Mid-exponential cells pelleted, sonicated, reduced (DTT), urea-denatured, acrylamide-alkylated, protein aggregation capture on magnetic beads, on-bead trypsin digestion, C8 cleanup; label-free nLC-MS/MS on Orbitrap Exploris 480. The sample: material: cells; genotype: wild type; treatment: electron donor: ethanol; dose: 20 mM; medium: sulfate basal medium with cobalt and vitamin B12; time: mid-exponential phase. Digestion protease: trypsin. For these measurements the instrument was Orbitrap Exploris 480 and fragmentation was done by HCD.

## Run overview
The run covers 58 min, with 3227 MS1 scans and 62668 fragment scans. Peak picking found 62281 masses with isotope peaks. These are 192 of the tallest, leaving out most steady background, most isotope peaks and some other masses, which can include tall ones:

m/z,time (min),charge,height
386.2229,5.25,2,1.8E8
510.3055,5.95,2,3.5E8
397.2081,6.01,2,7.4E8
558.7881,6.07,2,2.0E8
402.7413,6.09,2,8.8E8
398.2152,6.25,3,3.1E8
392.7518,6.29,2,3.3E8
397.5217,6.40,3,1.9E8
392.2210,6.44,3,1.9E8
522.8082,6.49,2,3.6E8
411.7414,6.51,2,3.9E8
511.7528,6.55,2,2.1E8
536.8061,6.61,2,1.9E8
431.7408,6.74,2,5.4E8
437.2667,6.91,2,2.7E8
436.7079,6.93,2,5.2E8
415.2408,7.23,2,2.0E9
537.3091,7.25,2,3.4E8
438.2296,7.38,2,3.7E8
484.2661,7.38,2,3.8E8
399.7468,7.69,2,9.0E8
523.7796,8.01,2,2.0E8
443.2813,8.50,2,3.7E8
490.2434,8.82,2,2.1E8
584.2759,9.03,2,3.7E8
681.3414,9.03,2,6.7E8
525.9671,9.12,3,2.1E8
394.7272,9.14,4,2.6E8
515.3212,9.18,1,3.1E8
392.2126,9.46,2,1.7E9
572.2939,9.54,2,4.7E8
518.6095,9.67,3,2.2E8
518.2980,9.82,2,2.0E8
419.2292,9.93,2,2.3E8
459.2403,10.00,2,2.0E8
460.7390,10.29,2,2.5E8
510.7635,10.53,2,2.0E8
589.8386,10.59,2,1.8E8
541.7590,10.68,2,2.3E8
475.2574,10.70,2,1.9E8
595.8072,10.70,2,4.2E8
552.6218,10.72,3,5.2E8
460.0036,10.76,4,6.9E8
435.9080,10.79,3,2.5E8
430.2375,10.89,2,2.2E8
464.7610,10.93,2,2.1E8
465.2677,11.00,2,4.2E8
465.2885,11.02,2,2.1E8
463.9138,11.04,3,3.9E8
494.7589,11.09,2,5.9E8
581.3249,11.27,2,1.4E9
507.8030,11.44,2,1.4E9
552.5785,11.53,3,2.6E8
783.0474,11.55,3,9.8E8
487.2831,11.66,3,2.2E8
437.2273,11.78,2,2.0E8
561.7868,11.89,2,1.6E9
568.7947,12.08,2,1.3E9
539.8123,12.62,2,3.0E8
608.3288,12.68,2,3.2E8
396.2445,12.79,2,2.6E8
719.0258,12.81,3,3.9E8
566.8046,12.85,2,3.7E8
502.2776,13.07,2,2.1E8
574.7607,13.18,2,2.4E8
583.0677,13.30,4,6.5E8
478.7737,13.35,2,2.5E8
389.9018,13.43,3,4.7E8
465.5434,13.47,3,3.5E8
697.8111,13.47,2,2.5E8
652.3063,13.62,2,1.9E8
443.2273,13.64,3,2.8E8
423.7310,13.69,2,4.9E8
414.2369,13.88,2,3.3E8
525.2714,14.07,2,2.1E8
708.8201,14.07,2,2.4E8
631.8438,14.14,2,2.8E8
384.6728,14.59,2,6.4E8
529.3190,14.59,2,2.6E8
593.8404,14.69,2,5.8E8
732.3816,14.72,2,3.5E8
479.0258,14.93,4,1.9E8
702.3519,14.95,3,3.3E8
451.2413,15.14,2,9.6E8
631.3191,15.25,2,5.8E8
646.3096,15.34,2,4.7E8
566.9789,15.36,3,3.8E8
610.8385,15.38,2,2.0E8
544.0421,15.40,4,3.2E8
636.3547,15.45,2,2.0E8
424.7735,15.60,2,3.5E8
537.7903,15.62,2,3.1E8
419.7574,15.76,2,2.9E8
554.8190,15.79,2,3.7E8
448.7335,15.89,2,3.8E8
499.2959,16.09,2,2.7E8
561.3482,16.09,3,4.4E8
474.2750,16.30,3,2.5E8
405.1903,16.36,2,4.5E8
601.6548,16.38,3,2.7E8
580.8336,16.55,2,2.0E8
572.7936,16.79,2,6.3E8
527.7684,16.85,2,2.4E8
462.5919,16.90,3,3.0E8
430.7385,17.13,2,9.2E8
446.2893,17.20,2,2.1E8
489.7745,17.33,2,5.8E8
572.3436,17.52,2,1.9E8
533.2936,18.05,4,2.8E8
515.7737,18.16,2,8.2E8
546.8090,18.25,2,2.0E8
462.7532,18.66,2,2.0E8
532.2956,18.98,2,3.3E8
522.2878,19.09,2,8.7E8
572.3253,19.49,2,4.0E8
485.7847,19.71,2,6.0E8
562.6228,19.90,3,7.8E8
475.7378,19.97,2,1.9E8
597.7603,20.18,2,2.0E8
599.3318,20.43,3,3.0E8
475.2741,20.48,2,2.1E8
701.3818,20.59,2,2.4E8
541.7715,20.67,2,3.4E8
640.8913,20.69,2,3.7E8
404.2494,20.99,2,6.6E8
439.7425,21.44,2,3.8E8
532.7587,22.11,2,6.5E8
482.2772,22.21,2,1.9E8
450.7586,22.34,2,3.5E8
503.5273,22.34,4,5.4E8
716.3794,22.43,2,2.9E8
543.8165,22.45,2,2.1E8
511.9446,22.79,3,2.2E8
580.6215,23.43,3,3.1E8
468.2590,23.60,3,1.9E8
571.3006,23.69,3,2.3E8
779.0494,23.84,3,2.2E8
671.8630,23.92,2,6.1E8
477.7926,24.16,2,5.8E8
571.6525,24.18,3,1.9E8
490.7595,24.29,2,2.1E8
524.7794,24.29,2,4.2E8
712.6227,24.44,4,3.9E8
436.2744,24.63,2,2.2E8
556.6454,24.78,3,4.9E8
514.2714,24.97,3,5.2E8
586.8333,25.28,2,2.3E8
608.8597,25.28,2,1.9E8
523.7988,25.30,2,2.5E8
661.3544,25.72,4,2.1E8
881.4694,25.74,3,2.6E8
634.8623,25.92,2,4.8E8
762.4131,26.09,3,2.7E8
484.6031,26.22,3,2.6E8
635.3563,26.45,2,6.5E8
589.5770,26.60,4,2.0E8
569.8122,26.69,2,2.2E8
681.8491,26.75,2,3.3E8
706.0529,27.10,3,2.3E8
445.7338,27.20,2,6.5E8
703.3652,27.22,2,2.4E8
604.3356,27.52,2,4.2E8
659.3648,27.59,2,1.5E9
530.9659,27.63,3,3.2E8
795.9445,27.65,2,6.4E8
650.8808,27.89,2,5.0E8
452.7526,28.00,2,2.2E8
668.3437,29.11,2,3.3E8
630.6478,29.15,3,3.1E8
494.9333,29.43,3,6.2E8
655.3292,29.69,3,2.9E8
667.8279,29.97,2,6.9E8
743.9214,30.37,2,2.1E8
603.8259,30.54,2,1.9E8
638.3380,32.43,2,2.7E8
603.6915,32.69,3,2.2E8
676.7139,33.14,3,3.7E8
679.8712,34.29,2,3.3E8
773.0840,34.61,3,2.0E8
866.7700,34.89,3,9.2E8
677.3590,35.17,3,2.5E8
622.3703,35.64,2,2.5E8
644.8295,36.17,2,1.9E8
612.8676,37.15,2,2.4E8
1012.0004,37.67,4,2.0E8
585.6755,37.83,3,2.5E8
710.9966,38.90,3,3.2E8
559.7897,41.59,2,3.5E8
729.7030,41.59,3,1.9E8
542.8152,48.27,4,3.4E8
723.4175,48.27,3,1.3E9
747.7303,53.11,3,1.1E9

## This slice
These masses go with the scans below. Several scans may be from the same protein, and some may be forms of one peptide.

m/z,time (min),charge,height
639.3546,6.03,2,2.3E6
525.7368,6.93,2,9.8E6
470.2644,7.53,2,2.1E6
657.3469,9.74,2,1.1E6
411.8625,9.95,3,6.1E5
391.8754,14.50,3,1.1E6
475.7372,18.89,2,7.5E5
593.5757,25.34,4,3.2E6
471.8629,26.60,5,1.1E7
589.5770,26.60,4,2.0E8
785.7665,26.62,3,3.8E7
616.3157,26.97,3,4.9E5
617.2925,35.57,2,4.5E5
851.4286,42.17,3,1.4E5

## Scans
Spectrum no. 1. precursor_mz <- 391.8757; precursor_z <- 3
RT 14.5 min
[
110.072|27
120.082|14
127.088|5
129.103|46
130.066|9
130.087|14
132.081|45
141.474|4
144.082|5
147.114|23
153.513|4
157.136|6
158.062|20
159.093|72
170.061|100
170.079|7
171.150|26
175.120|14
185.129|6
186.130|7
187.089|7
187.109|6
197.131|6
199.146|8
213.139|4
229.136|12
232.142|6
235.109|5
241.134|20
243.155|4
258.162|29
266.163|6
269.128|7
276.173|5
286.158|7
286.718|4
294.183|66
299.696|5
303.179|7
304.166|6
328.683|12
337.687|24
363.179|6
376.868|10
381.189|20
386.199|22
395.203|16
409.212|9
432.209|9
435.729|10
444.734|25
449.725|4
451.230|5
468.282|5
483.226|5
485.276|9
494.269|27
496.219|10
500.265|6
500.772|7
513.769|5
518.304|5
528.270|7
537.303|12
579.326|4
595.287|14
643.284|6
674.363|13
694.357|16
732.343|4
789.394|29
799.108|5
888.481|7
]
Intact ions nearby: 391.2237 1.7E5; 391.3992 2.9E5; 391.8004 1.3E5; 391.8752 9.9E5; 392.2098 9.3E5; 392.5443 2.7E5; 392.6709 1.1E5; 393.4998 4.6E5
Matches:
- WVVDHKDFK 99%
From: Adenylyl-sulfate reductase subunit alpha (aprA, A0A4P6HRV0, Solidesulfovibrio carbinolicus)
Peaks accounted for: 159.093 is Imm-W, 294.183 is y2, 129.103 is y1-H2O, 258.162 is a2, 789.394 is y6, 110.072 is Imm-H, 494.269 is y8++, 171.150 is int(VV-CO), 444.734 is y7++, 337.687 is y5++, 147.114 is y1, 386.199 is precursor-NH3+++, 381.189 is int(DHK), 395.203 is y6++, 130.087 is y1-NH3, 120.082 is Imm-F, 674.363 is y5, 328.683 is y5-H2O++, 537.303 is y4, 496.219 is int(DHKD), 435.729 is y7-H2O++, 409.212 is y3, 432.209 is b7-NH3++, 199.146 is int(VV), 286.158 is b2, 266.163 is int(HK), 451.230 is int(VVDH), 276.173 is y2-H2O

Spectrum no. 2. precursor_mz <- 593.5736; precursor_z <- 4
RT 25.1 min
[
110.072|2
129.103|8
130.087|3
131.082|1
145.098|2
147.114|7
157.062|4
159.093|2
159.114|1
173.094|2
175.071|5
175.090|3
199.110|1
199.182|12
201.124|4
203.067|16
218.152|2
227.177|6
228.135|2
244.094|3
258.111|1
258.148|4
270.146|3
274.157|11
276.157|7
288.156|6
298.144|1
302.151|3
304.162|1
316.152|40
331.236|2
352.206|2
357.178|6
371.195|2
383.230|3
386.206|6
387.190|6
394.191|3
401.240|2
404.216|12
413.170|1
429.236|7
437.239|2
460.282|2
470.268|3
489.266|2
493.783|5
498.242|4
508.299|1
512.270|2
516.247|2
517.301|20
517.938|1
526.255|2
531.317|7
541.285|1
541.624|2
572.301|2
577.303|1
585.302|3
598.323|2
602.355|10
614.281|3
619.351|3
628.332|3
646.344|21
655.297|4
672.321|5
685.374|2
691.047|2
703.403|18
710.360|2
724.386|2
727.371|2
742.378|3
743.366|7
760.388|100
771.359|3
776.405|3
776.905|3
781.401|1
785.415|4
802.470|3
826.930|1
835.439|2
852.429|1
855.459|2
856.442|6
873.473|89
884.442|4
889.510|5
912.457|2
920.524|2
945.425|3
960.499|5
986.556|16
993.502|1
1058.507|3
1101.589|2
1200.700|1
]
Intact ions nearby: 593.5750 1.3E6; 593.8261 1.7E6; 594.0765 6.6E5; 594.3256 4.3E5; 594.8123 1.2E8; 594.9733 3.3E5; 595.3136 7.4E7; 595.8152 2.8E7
Matches:
- W(ox)VVDHKDFKPTLSVTAAELAK 75%
From: Adenylyl-sulfate reductase subunit alpha (aprA, A0A4P6HRV0, Solidesulfovibrio carbinolicus), if the peptide is right
Peaks accounted for: 703.403 is y7, 274.157 is a2, 602.355 is y6, 129.103 is y1-H2O, 147.114 is y1, 531.317 is y5, 889.510 is y9, 785.415 is b13++, 201.124 is y2-NH3, 498.242 is b4-H2O, 802.470 is y8, 175.090 is a1, 302.151 is b2, 776.905 is b13-NH3++, 619.351 is y17+++, 130.087 is y1-NH3, 776.405 is b13-H2O++, 110.072 is Imm-H, 218.152 is y2, 331.236 is y3, 159.093 is Imm-W, 460.282 is y4, 516.247 is b4, 352.206 is y7++, 577.303 is b9-H2O++, 1200.700 is y12, 781.401 is b6

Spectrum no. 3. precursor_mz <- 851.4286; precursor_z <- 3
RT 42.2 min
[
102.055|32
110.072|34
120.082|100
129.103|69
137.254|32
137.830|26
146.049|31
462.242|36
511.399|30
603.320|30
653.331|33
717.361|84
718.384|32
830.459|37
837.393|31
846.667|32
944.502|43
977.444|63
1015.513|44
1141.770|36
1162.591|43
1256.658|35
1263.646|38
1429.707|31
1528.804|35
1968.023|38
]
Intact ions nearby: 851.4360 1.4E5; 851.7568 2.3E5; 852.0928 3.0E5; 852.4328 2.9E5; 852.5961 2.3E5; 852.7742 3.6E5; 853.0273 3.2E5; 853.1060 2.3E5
Matches:
- GPIYMDTAGALQATFANLNAEQQK 90%
From: Adenylyl-sulfate reductase subunit alpha (aprA, A0A4P6HRV0, Solidesulfovibrio carbinolicus)
Peaks accounted for: 120.082 is Imm-F, 717.361 is y6, 129.103 is y1-H2O, 977.444 is b10, 1015.513 is y9, 944.502 is y8, 1162.591 is y10, 1263.646 is y11, 830.459 is y7, 102.055 is Imm-E, 603.320 is y5

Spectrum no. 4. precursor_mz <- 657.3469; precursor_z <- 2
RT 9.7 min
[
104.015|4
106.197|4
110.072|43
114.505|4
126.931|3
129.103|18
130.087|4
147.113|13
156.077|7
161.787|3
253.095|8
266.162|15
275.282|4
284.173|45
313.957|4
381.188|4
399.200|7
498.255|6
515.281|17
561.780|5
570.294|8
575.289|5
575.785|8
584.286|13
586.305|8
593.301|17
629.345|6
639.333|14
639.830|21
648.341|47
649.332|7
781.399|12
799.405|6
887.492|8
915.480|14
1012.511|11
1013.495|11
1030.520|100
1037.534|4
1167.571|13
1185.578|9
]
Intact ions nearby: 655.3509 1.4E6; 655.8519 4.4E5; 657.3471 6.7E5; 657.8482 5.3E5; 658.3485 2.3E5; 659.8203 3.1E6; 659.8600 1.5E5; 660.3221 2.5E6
Matches:
- QM(ox)VRWVVDHK 65%
From: Adenylyl-sulfate reductase subunit alpha (aprA, A0A4P6HRV0, Solidesulfovibrio carbinolicus), if the peptide is right
Peaks accounted for: 1030.520 is b8, 648.341 is precursor-H2O++, 284.173 is y2, 110.072 is Imm-H, 129.103 is y1-H2O, 266.162 is y2-H2O, 915.480 is b7, 147.113 is y1, 584.286 is b9++, 1167.571 is b9, 1012.511 is b8-H2O, 1013.495 is b8-NH3, 253.095 is int(DH), 887.492 is a7, 575.785 is b9-NH3++, 399.200 is y3, 799.405 is b6-NH3, 575.289 is b9-H2O++, 130.087 is y1-NH3, 381.188 is y3-H2O

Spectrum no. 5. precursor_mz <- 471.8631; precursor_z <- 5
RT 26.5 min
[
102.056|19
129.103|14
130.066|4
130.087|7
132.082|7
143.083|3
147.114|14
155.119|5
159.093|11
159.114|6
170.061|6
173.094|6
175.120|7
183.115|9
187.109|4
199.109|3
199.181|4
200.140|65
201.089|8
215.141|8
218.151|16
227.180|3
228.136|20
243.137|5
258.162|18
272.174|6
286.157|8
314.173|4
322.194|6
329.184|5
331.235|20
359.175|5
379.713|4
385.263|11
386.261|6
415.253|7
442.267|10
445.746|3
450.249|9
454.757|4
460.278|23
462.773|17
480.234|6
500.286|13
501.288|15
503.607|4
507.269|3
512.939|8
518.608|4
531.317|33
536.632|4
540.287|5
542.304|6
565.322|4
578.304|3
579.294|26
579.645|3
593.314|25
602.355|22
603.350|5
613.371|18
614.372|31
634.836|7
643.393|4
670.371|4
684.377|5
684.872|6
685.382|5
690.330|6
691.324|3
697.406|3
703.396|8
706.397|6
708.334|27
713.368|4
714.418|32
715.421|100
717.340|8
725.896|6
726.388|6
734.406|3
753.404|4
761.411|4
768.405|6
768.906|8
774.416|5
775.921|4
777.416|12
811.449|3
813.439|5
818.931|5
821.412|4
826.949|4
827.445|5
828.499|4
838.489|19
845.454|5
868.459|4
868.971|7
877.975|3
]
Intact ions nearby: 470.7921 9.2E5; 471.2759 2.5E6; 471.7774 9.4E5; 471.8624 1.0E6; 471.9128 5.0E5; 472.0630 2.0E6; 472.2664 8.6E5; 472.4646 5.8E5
Matches:
- WVVDHKDFKPTLSVTAAELAK 99%
From: Adenylyl-sulfate reductase subunit alpha (aprA, A0A4P6HRV0, Solidesulfovibrio carbinolicus)
Peaks accounted for: 200.140 is y2-H2O, 531.317 is y5, 460.278 is y4, 602.355 is y6, 331.235 is y3, 102.056 is Imm-E, 258.162 is a2, 218.151 is y2, 147.114 is y1, 129.103 is y1-H2O, 777.416 is b13++, 159.093 is Imm-W, 442.267 is y4-H2O, 286.157 is b2, 768.906 is b13-NH3++, 703.396 is y7, 130.087 is y1-NH3, 768.405 is b13-H2O++, 827.445 is b14++ 13C, 518.608 is b13+++, 314.173 is int(VVD), 868.459 is b15-H2O++, 826.949 is b14++, 578.304 is b9++
Apparently also in the isolation window: NLTLDIPR, 2+, precursor 471.28. Ions: 175.120 is y1, 228.136 is b2, 272.174 is y2, 329.184 is b3, 500.286 is y4, 613.371 is y5, 714.418 is y6

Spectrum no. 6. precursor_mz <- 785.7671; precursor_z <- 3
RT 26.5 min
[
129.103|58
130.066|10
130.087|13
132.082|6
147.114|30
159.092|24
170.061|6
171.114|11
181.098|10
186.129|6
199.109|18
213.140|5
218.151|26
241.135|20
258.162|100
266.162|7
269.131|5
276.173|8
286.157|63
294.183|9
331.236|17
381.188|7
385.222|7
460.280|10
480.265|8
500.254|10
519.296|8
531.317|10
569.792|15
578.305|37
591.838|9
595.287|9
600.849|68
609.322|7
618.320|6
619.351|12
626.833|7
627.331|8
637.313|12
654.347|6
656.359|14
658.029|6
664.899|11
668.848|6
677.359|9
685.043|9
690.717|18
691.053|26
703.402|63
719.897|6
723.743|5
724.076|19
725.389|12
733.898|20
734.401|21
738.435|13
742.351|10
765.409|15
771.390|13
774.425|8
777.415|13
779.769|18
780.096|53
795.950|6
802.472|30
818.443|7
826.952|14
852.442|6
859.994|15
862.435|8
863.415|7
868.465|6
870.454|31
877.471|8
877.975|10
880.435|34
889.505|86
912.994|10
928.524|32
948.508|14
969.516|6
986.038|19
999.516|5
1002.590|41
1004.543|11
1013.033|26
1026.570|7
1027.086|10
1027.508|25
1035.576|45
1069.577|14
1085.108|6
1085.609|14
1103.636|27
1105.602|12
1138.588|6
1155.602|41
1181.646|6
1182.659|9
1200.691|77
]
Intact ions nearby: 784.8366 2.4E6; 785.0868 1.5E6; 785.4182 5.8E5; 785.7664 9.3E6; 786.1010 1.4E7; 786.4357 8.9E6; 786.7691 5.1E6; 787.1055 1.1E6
The same neutral mass as scan 5, at another charge and at about the same time. Recurring here: scan 5's b13++, b14++, y1, y2, y3, y4, y5 and y7.
Matches:
- WVVDHKDFKPTLSVTAAELAK 99%
From: Adenylyl-sulfate reductase subunit alpha (aprA, A0A4P6HRV0, Solidesulfovibrio carbinolicus)
Peaks accounted for: 258.162 is a2, 889.505 is y9, 1200.691 is y12, 600.849 is y12++, 703.402 is y7, 286.157 is b2, 129.103 is y1-H2O, 780.096 is precursor-NH3+++, 1035.576 is y19++, 1155.602 is b9, 1002.590 is y10, 578.305 is b9++, 880.435 is b7, 928.524 is y17++, 802.472 is y8, 147.114 is y1, 1103.636 is y11, 218.151 is y2, 691.053 is y19+++ 13C, 1013.033 is b18++, 1027.508 is b8, 159.092 is Imm-W, 734.401 is b12++ 13C, 733.898 is b12++, 986.038 is y18++, 690.717 is y19+++, 779.769 is precursor-H2O+++, 199.109 is int(PT), 331.236 is y3, 569.792 is b9-NH3++, 859.994 is y16++, 765.409 is b6, 948.508 is b17++, 1085.609 is y20++ 13C, 826.952 is b14++, 1069.577 is b19++, 130.087 is y1-NH3, 738.435 is y14++, 777.415 is b13++, 725.389 is b12-NH3++, 637.313 is b5, 171.114 is int(PT-CO), 664.899 is y13++, 531.317 is y5, 912.994 is b16++, 500.254 is b4, 460.280 is y4, 877.975 is b15++ 13C, 181.098 is int(PT-H2O), 591.838 is y12-H2O++, 677.359 is b11++, 627.331 is b10++ 13C, 519.296 is int(KDFK), 877.471 is b15++, 276.173 is int(FK), 863.415 is b7-NH3, 385.222 is b3, 609.322 is a5, 266.162 is y5++, 626.833 is b10++, 1026.570 is y19-H2O++, 381.188 is int(DHK), 818.443 is b14-NH3++, 618.320 is b10-NH3++, 1085.108 is y20++, 852.442 is a7, 795.950 is y15++, 868.465 is b15-H2O++, 668.848 is b11-NH3++, 723.743 is y20+++, 999.516 is a8

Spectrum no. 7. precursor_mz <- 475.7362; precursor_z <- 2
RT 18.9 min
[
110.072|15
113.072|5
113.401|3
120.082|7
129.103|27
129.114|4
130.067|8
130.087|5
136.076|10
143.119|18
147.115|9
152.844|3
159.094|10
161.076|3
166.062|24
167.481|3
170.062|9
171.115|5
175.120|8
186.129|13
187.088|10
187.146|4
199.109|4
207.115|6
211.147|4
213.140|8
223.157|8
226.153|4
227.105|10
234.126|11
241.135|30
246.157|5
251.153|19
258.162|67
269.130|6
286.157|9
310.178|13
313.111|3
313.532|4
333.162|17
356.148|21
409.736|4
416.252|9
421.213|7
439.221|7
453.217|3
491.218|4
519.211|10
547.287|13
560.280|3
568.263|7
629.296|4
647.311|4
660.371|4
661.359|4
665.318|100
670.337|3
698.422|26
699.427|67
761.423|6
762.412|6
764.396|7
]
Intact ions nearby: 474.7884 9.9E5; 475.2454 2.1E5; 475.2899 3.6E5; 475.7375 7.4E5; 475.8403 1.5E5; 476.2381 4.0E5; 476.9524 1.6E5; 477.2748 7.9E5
Matches:
- WVPEEYK 99%
From: Adenylyl-sulfate reductase subunit alpha (aprA, A0A4P6HRV0, Solidesulfovibrio carbinolicus)
Peaks accounted for: 665.318 is y5, 258.162 is a2, 129.103 is y1-H2O, 356.148 is int(PEE), 333.162 is y5++, 310.178 is y2, 519.211 is int(PEEY), 159.094 is Imm-W, 136.076 is Imm-Y, 286.157 is b2, 147.115 is y1, 568.263 is y4, 439.221 is y3, 421.213 is y3-H2O, 764.396 is y6, 130.087 is y1-NH3, 647.311 is y5-H2O

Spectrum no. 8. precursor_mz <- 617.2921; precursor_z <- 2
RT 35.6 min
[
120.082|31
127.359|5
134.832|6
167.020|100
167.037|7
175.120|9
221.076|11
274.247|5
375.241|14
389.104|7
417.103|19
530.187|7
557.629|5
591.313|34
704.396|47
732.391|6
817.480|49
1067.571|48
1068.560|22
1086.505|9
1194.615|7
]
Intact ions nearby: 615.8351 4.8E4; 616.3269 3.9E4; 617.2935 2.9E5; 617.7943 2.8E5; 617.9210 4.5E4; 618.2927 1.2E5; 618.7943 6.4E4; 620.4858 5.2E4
Matches:
- NHM(ox)MLREMR 15%
- NHMM(ox)LREMR 10%
Localization is not certain.
From: Adenylyl-sulfate reductase subunit alpha (aprA, A0A4P6HRV0, Solidesulfovibrio carbinolicus), if the peptide is right
Fragments explained for the first candidate: 704.396 is y5, 591.313 is y4, 175.120 is y1, 530.187 is b4

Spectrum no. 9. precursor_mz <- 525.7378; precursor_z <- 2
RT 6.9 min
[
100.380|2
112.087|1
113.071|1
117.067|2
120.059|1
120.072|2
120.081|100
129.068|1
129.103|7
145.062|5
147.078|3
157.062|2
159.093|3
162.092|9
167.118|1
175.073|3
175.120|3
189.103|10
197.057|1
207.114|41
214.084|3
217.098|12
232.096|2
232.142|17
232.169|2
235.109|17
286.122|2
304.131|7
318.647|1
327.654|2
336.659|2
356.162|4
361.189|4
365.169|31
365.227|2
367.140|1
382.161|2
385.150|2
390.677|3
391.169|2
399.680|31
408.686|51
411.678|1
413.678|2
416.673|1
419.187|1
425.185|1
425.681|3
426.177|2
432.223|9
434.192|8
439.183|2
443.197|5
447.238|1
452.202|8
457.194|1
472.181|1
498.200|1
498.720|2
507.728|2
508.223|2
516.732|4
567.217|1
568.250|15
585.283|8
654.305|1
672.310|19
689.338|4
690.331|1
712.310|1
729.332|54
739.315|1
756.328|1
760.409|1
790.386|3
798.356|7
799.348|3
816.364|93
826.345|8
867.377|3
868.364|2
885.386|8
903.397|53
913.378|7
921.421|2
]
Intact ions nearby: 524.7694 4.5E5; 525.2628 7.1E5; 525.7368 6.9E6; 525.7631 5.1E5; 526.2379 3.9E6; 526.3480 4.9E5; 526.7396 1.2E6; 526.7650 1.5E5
Matches:
- FSSGSH(ox)AEGR 90%
From: Adenylyl-sulfate reductase subunit alpha (aprA, A0A4P6HRV0, Solidesulfovibrio carbinolicus)
Peaks accounted for: 120.081 is Imm-F, 816.364 is y8, 729.332 is y7, 903.397 is y9, 408.686 is y8++, 207.114 is a2, 399.680 is y8-H2O++, 365.169 is y7++, 672.310 is y6, 235.109 is b2, 232.142 is y2, 568.250 is y5-NH3, 217.098 is b2-H2O, 432.223 is y4, 452.202 is y9++, 885.386 is y9-H2O, 585.283 is y5, 798.356 is y8-H2O, 304.131 is b3-H2O, 145.062 is int(SG), 443.197 is y9-H2O++, 356.162 is y7-H2O++, 516.732 is precursor-H2O++, 361.189 is y3, 175.073 is int(SS), 214.084 is int(SSG-H2O), 147.078 is int(SS-CO), 175.120 is y1, 385.150 is int(SGSH(ox)), 157.062 is int(SS-H2O), 232.096 is int(SSG), 336.659 is y6++, 327.654 is y6-H2O++, 117.067 is int(SG-CO), 654.305 is y6-H2O, 112.087 is Imm-R-NH3, 712.310 is y7-NH3

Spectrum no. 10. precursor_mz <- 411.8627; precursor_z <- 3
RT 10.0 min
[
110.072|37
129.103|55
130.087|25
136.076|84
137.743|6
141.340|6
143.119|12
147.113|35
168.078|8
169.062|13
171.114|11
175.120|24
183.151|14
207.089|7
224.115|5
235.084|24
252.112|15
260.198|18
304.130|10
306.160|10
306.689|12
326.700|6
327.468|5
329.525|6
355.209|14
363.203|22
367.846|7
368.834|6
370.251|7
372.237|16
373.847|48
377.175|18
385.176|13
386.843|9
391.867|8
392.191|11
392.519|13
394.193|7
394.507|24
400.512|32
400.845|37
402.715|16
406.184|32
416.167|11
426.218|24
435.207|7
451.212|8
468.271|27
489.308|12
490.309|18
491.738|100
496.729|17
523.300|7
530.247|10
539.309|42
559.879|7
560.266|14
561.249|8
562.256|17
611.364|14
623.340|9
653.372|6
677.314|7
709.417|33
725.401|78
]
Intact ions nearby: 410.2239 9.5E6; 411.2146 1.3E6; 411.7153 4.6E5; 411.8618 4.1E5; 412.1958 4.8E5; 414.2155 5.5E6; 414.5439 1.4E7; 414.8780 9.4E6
Matches:
- NHMM(ox)LREMR 90%
From: Adenylyl-sulfate reductase subunit alpha (aprA, A0A4P6HRV0, Solidesulfovibrio carbinolicus)
Peaks accounted for: 491.738 is y7++, 373.847 is y8+++, 110.072 is Imm-H, 406.184 is precursor-NH3+++, 426.218 is y6++, 235.084 is b2-NH3, 175.120 is y1, 252.112 is b2, 560.266 is y8++, 306.160 is y2, 435.207 is y3, 224.115 is a2

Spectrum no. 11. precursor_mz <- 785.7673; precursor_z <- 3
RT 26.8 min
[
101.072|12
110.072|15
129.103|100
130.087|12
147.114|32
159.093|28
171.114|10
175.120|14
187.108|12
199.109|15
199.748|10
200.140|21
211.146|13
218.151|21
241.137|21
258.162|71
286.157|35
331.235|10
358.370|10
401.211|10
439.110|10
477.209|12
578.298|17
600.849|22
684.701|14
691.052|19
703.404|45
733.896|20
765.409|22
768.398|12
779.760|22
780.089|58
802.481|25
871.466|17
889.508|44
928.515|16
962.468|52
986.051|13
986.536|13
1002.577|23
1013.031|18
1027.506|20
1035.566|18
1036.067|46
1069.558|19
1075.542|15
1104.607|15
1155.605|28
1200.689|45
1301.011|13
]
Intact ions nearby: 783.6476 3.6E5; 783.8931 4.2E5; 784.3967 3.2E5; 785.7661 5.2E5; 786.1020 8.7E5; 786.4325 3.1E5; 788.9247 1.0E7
Same precursor as scan 6 and at about the same time. Shared peaks include scan 6's y8, y9, y10, y12, y12++, y17++, y18++ and y19++.
Matches:
- WVVDHKDFKPTLSVTAAELAK 99%
From: Adenylyl-sulfate reductase subunit alpha (aprA, A0A4P6HRV0, Solidesulfovibrio carbinolicus)
Peaks accounted for: 129.103 is y1-H2O, 258.162 is a2, 780.089 is precursor-NH3+++, 1200.689 is y12, 703.404 is y7, 889.508 is y9, 286.157 is b2, 147.114 is y1, 159.093 is Imm-W, 1155.605 is b9, 802.481 is y8, 1002.577 is y10, 779.760 is precursor-H2O+++, 600.849 is y12++, 765.409 is b6, 200.140 is y2-H2O, 218.151 is y2, 733.896 is b12++, 1027.506 is b8, 1069.558 is b19++, 1013.031 is b18++, 1035.566 is y19++, 578.298 is b9++, 928.515 is y17++, 199.109 is int(PT), 110.072 is Imm-H, 986.051 is y18++, 187.108 is int(SV), 768.398 is b13-H2O++, 130.087 is y1-NH3, 331.235 is y3, 171.114 is int(PT-CO)

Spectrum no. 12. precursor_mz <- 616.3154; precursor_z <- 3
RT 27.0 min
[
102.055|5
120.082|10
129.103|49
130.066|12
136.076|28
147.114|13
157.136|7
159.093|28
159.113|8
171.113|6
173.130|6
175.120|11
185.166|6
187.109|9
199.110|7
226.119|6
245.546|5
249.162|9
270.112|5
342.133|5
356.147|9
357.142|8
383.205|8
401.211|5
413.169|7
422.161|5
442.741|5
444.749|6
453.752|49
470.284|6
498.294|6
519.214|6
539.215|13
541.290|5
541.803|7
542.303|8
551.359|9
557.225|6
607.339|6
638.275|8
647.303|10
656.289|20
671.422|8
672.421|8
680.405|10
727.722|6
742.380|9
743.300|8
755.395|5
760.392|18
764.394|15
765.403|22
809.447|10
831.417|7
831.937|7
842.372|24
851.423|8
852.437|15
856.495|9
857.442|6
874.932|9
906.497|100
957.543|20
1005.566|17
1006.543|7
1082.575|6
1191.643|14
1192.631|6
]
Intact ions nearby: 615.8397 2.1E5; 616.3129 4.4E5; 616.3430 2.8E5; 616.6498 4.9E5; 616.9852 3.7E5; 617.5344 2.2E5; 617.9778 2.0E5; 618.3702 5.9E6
Matches:
- VSGPDEAWVPEEYKIK 99%
From: Adenylyl-sulfate reductase subunit alpha (aprA, A0A4P6HRV0, Solidesulfovibrio carbinolicus)
Peaks accounted for: 906.497 is y7, 129.103 is y1-H2O, 453.752 is y7++, 136.076 is Imm-Y, 159.093 is Imm-W, 842.372 is b8, 656.289 is b7, 760.392 is int(PEEYKI), 1005.566 is y8, 1191.643 is y9, 147.114 is y1, 680.405 is y5, 809.447 is y6, 647.303 is int(PEEYK), 551.359 is y4, 187.109 is b2, 356.147 is int(PEE), 159.113 is a2, 638.275 is b7-H2O, 357.142 is int(SGPD), 413.169 is int(PDEA), 519.214 is int(PEEY), 226.119 is b3-H2O, 444.749 is y7-H2O++, 270.112 is int(GPD), 342.133 is int(PDE), 422.161 is int(EEY), 102.055 is Imm-E

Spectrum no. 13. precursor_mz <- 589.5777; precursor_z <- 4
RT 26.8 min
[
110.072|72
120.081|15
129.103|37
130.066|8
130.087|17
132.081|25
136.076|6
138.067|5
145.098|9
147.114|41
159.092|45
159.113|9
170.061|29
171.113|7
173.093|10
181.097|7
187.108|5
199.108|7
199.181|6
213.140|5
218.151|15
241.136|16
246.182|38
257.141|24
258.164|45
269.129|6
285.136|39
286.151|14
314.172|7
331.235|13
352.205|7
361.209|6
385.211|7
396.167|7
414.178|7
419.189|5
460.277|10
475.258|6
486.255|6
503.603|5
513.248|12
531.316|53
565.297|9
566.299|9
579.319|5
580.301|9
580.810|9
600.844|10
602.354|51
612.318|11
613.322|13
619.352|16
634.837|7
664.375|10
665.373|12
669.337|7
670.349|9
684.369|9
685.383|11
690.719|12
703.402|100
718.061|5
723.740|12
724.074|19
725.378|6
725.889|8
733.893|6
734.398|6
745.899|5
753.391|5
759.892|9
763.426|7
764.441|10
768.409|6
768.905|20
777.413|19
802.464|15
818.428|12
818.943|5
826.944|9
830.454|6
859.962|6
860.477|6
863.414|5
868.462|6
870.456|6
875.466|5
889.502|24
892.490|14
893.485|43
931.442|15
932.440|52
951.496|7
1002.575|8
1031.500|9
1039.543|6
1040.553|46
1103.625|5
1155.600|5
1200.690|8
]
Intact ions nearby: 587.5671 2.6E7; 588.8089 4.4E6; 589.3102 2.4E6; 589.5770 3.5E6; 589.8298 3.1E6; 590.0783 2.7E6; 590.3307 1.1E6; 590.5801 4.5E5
Same neutral mass as scan 11, in a different charge state and at about the same time. Shared peaks include scan 11's y2, y3, y7, y8, y9, y10, y12 and y12++.
Matches:
- WVVDHKDFKPTLSVTAAELAK 99%
From: Adenylyl-sulfate reductase subunit alpha (aprA, A0A4P6HRV0, Solidesulfovibrio carbinolicus)
Peaks accounted for: 703.402 is y7, 110.072 is Imm-H, 531.316 is y5, 602.354 is y6, 258.164 is a2, 159.092 is Imm-W, 147.114 is y1, 129.103 is y1-H2O, 889.502 is y9, 768.905 is b13-NH3++, 724.074 is y20+++ 13C, 777.413 is b13++, 130.087 is y1-NH3, 619.352 is y17+++, 802.464 is y8, 120.081 is Imm-F, 218.151 is y2, 286.151 is b2, 331.235 is y3, 690.719 is y19+++, 723.740 is y20+++, 818.428 is b14-NH3++, 685.383 is y7-H2O, 600.844 is y12++, 173.093 is int(TA), 460.277 is y4, 159.113 is int(SV-CO), 826.944 is b14++, 145.098 is int(TA-CO), 1200.690 is y12, 1002.575 is y10, 352.205 is y7++, 385.211 is int(AAEL), 199.108 is int(PT), 171.113 is int(PT-CO), 314.172 is int(VVD), 181.097 is int(PT-H2O), 734.398 is b12++ 13C, 725.378 is b12-NH3++, 733.893 is b12++, 768.409 is b13-H2O++, 868.462 is b15-H2O++, 1155.600 is b9, 187.108 is int(SV), 1103.625 is y11, 863.414 is b7-NH3

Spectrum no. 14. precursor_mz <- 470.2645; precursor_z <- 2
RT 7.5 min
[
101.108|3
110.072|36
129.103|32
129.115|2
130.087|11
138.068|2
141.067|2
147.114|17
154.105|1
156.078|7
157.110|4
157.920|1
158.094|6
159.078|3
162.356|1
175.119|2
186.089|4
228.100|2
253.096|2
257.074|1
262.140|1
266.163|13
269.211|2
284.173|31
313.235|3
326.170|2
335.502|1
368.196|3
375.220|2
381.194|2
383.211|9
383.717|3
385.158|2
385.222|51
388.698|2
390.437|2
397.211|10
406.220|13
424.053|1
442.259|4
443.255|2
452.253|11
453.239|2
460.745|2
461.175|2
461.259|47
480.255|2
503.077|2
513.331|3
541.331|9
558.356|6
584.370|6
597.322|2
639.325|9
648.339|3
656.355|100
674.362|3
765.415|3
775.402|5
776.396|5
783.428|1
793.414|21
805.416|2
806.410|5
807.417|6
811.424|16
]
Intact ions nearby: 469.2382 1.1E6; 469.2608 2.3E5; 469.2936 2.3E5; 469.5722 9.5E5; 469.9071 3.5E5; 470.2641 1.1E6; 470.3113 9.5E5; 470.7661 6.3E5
Matches:
- RWVVDHK 98%
From: Adenylyl-sulfate reductase subunit alpha (aprA, A0A4P6HRV0, Solidesulfovibrio carbinolicus)
Peaks accounted for: 656.355 is b5, 461.259 is precursor-H2O++, 110.072 is Imm-H, 129.103 is y1-H2O, 284.173 is y2, 793.414 is b6, 147.114 is y1, 266.163 is y2-H2O, 130.087 is y1-NH3, 397.211 is b6++, 383.211 is y6-H2O++, 639.325 is b5-NH3, 541.331 is b4, 776.396 is b6-NH3, 775.402 is b6-H2O, 442.259 is b3, 101.108 is Imm-K, 513.331 is a4, 765.415 is y6-H2O, 253.096 is int(DH), 388.698 is b6-NH3++, 129.115 is a1, 381.194 is y3-H2O, 480.255 is y4-H2O

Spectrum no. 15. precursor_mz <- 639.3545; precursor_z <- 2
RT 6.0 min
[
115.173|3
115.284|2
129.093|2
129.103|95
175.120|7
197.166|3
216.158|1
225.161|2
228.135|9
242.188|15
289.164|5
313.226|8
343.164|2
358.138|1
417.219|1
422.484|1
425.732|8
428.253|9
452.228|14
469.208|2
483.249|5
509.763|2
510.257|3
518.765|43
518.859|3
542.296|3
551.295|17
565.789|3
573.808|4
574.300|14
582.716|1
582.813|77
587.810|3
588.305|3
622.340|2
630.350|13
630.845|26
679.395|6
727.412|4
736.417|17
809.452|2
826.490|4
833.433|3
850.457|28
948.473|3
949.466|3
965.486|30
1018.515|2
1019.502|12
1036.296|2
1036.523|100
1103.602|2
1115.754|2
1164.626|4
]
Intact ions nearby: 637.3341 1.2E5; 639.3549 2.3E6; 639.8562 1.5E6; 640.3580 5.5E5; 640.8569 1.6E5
Matches:
- IKADNGKVYNR 99%
From: Adenylyl-sulfate reductase subunit alpha (aprA, A0A4P6HRV0, Solidesulfovibrio carbinolicus)
Peaks accounted for: 1036.523 is y9, 582.813 is y10++, 518.765 is y9++, 965.486 is y8, 850.457 is y7, 630.845 is precursor-NH3++, 736.417 is y6, 551.295 is y4, 242.188 is b2, 574.300 is y10-NH3++, 452.228 is y3, 630.350 is precursor-H2O++, 1019.502 is y9-NH3, 428.253 is b4, 425.732 is y7++, 313.226 is b3, 175.120 is y1, 679.395 is y5, 483.249 is y8++, 289.164 is y2, 573.808 is y10-H2O++, 1164.626 is y10, 826.490 is b8, 727.412 is b7, 510.257 is y9-NH3++, 833.433 is y7-NH3, 542.296 is b5, 509.763 is y9-H2O++, 225.161 is b2-NH3, 1018.515 is y9-H2O, 809.452 is b8-NH3, 358.138 is int(ADNG), 417.219 is y7-NH3++

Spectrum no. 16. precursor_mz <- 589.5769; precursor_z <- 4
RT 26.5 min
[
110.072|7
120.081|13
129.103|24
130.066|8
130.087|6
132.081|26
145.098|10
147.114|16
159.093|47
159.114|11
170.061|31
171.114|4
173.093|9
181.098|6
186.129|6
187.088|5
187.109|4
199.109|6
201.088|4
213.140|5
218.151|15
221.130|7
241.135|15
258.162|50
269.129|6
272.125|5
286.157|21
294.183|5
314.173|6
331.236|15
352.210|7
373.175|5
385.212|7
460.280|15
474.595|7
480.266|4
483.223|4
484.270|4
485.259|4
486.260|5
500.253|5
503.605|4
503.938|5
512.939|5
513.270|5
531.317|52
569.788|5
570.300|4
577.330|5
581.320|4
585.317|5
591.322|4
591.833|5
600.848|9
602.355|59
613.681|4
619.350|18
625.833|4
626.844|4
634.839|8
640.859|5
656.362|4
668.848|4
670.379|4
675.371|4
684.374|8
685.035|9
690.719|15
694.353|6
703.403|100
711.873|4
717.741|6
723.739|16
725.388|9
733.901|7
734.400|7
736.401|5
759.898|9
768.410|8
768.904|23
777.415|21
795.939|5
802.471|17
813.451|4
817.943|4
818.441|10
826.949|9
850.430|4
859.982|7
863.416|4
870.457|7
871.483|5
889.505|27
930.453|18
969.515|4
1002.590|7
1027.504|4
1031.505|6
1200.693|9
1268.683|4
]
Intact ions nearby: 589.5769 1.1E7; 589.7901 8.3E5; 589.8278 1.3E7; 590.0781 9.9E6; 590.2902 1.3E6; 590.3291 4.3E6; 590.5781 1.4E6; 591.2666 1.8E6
Same neutral mass as scan 5, at another charge and at about the same time. Shared peaks include scan 5's b14++, y1, y2, y3, y4, y5, y6 and y7.
Matches:
- WVVDHKDFKPTLSVTAAELAK 99%
From: Adenylyl-sulfate reductase subunit alpha (aprA, A0A4P6HRV0, Solidesulfovibrio carbinolicus)
Peaks accounted for: 703.403 is y7, 602.355 is y6, 531.317 is y5, 258.162 is a2, 159.093 is Imm-W, 889.505 is y9, 129.103 is y1-H2O, 768.904 is b13-NH3++, 286.157 is b2, 777.415 is b13++, 619.350 is y17+++, 802.471 is y8, 723.739 is y20+++, 147.114 is y1, 218.151 is y2, 460.280 is y4, 331.236 is y3, 690.719 is y19+++, 120.081 is Imm-F, 159.114 is int(SV-CO), 145.098 is int(TA-CO), 818.441 is b14-NH3++, 173.093 is int(TA), 600.848 is y12++, 826.949 is b14++, 1200.693 is y12, 725.388 is b12-NH3++, 768.410 is b13-H2O++, 1002.590 is y10, 110.072 is Imm-H, 385.212 is int(AAEL), 734.400 is b12++ 13C, 733.901 is b12++, 199.109 is int(PT), 181.098 is int(PT-H2O), 130.087 is y1-NH3, 314.173 is int(VVD), 272.125 is int(AAE), 569.788 is b9-NH3++, 585.317 is b15+++, 373.175 is int(TAAE), 500.253 is b4, 795.939 is y15++, 1027.504 is b8, 863.416 is b7-NH3, 171.114 is int(PT-CO), 201.088 is int(AE), 668.848 is b11-NH3++, 817.943 is b14-H2O++, 187.109 is int(SV)

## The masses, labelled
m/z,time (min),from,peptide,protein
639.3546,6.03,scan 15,IKADNGKVYNR,aprA
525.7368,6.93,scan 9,FSSGSH(ox)AEGR,aprA
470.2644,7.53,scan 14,RWVVDHK,aprA
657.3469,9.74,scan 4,QM(ox)VRWVVDHK (uncertain),"aprA, if the peptide is right"
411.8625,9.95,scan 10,NHMM(ox)LREMR,aprA
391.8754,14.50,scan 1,WVVDHKDFK,aprA
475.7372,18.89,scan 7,WVPEEYK,aprA
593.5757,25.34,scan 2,W(ox)VVDHKDFKPTLSVTAAELAK (uncertain),"aprA, if the peptide is right"
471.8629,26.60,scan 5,WVVDHKDFKPTLSVTAAELAK,aprA
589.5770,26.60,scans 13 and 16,WVVDHKDFKPTLSVTAAELAK,aprA
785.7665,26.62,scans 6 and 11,WVVDHKDFKPTLSVTAAELAK,aprA
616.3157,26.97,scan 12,VSGPDEAWVPEEYKIK,aprA
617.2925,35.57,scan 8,NHM(ox)MLREMR (only a guess),"aprA, if the peptide is right"
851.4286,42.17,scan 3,GPIYMDTAGALQATFANLNAEQQK,aprA

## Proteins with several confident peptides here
- Scans 1, 3, 5, 6, 7, 9, 10, 11, 12, 13, 14, 15 and 16: 9 peptides of Adenylyl-sulfate reductase subunit alpha (aprA, A0A4P6HRV0, Solidesulfovibrio carbinolicus). These scans cover residues 337-345, 349-372, 426-450, 471-480 and 488-509 of its 666 residues. Scans 2, 4 and 8 may belong here too.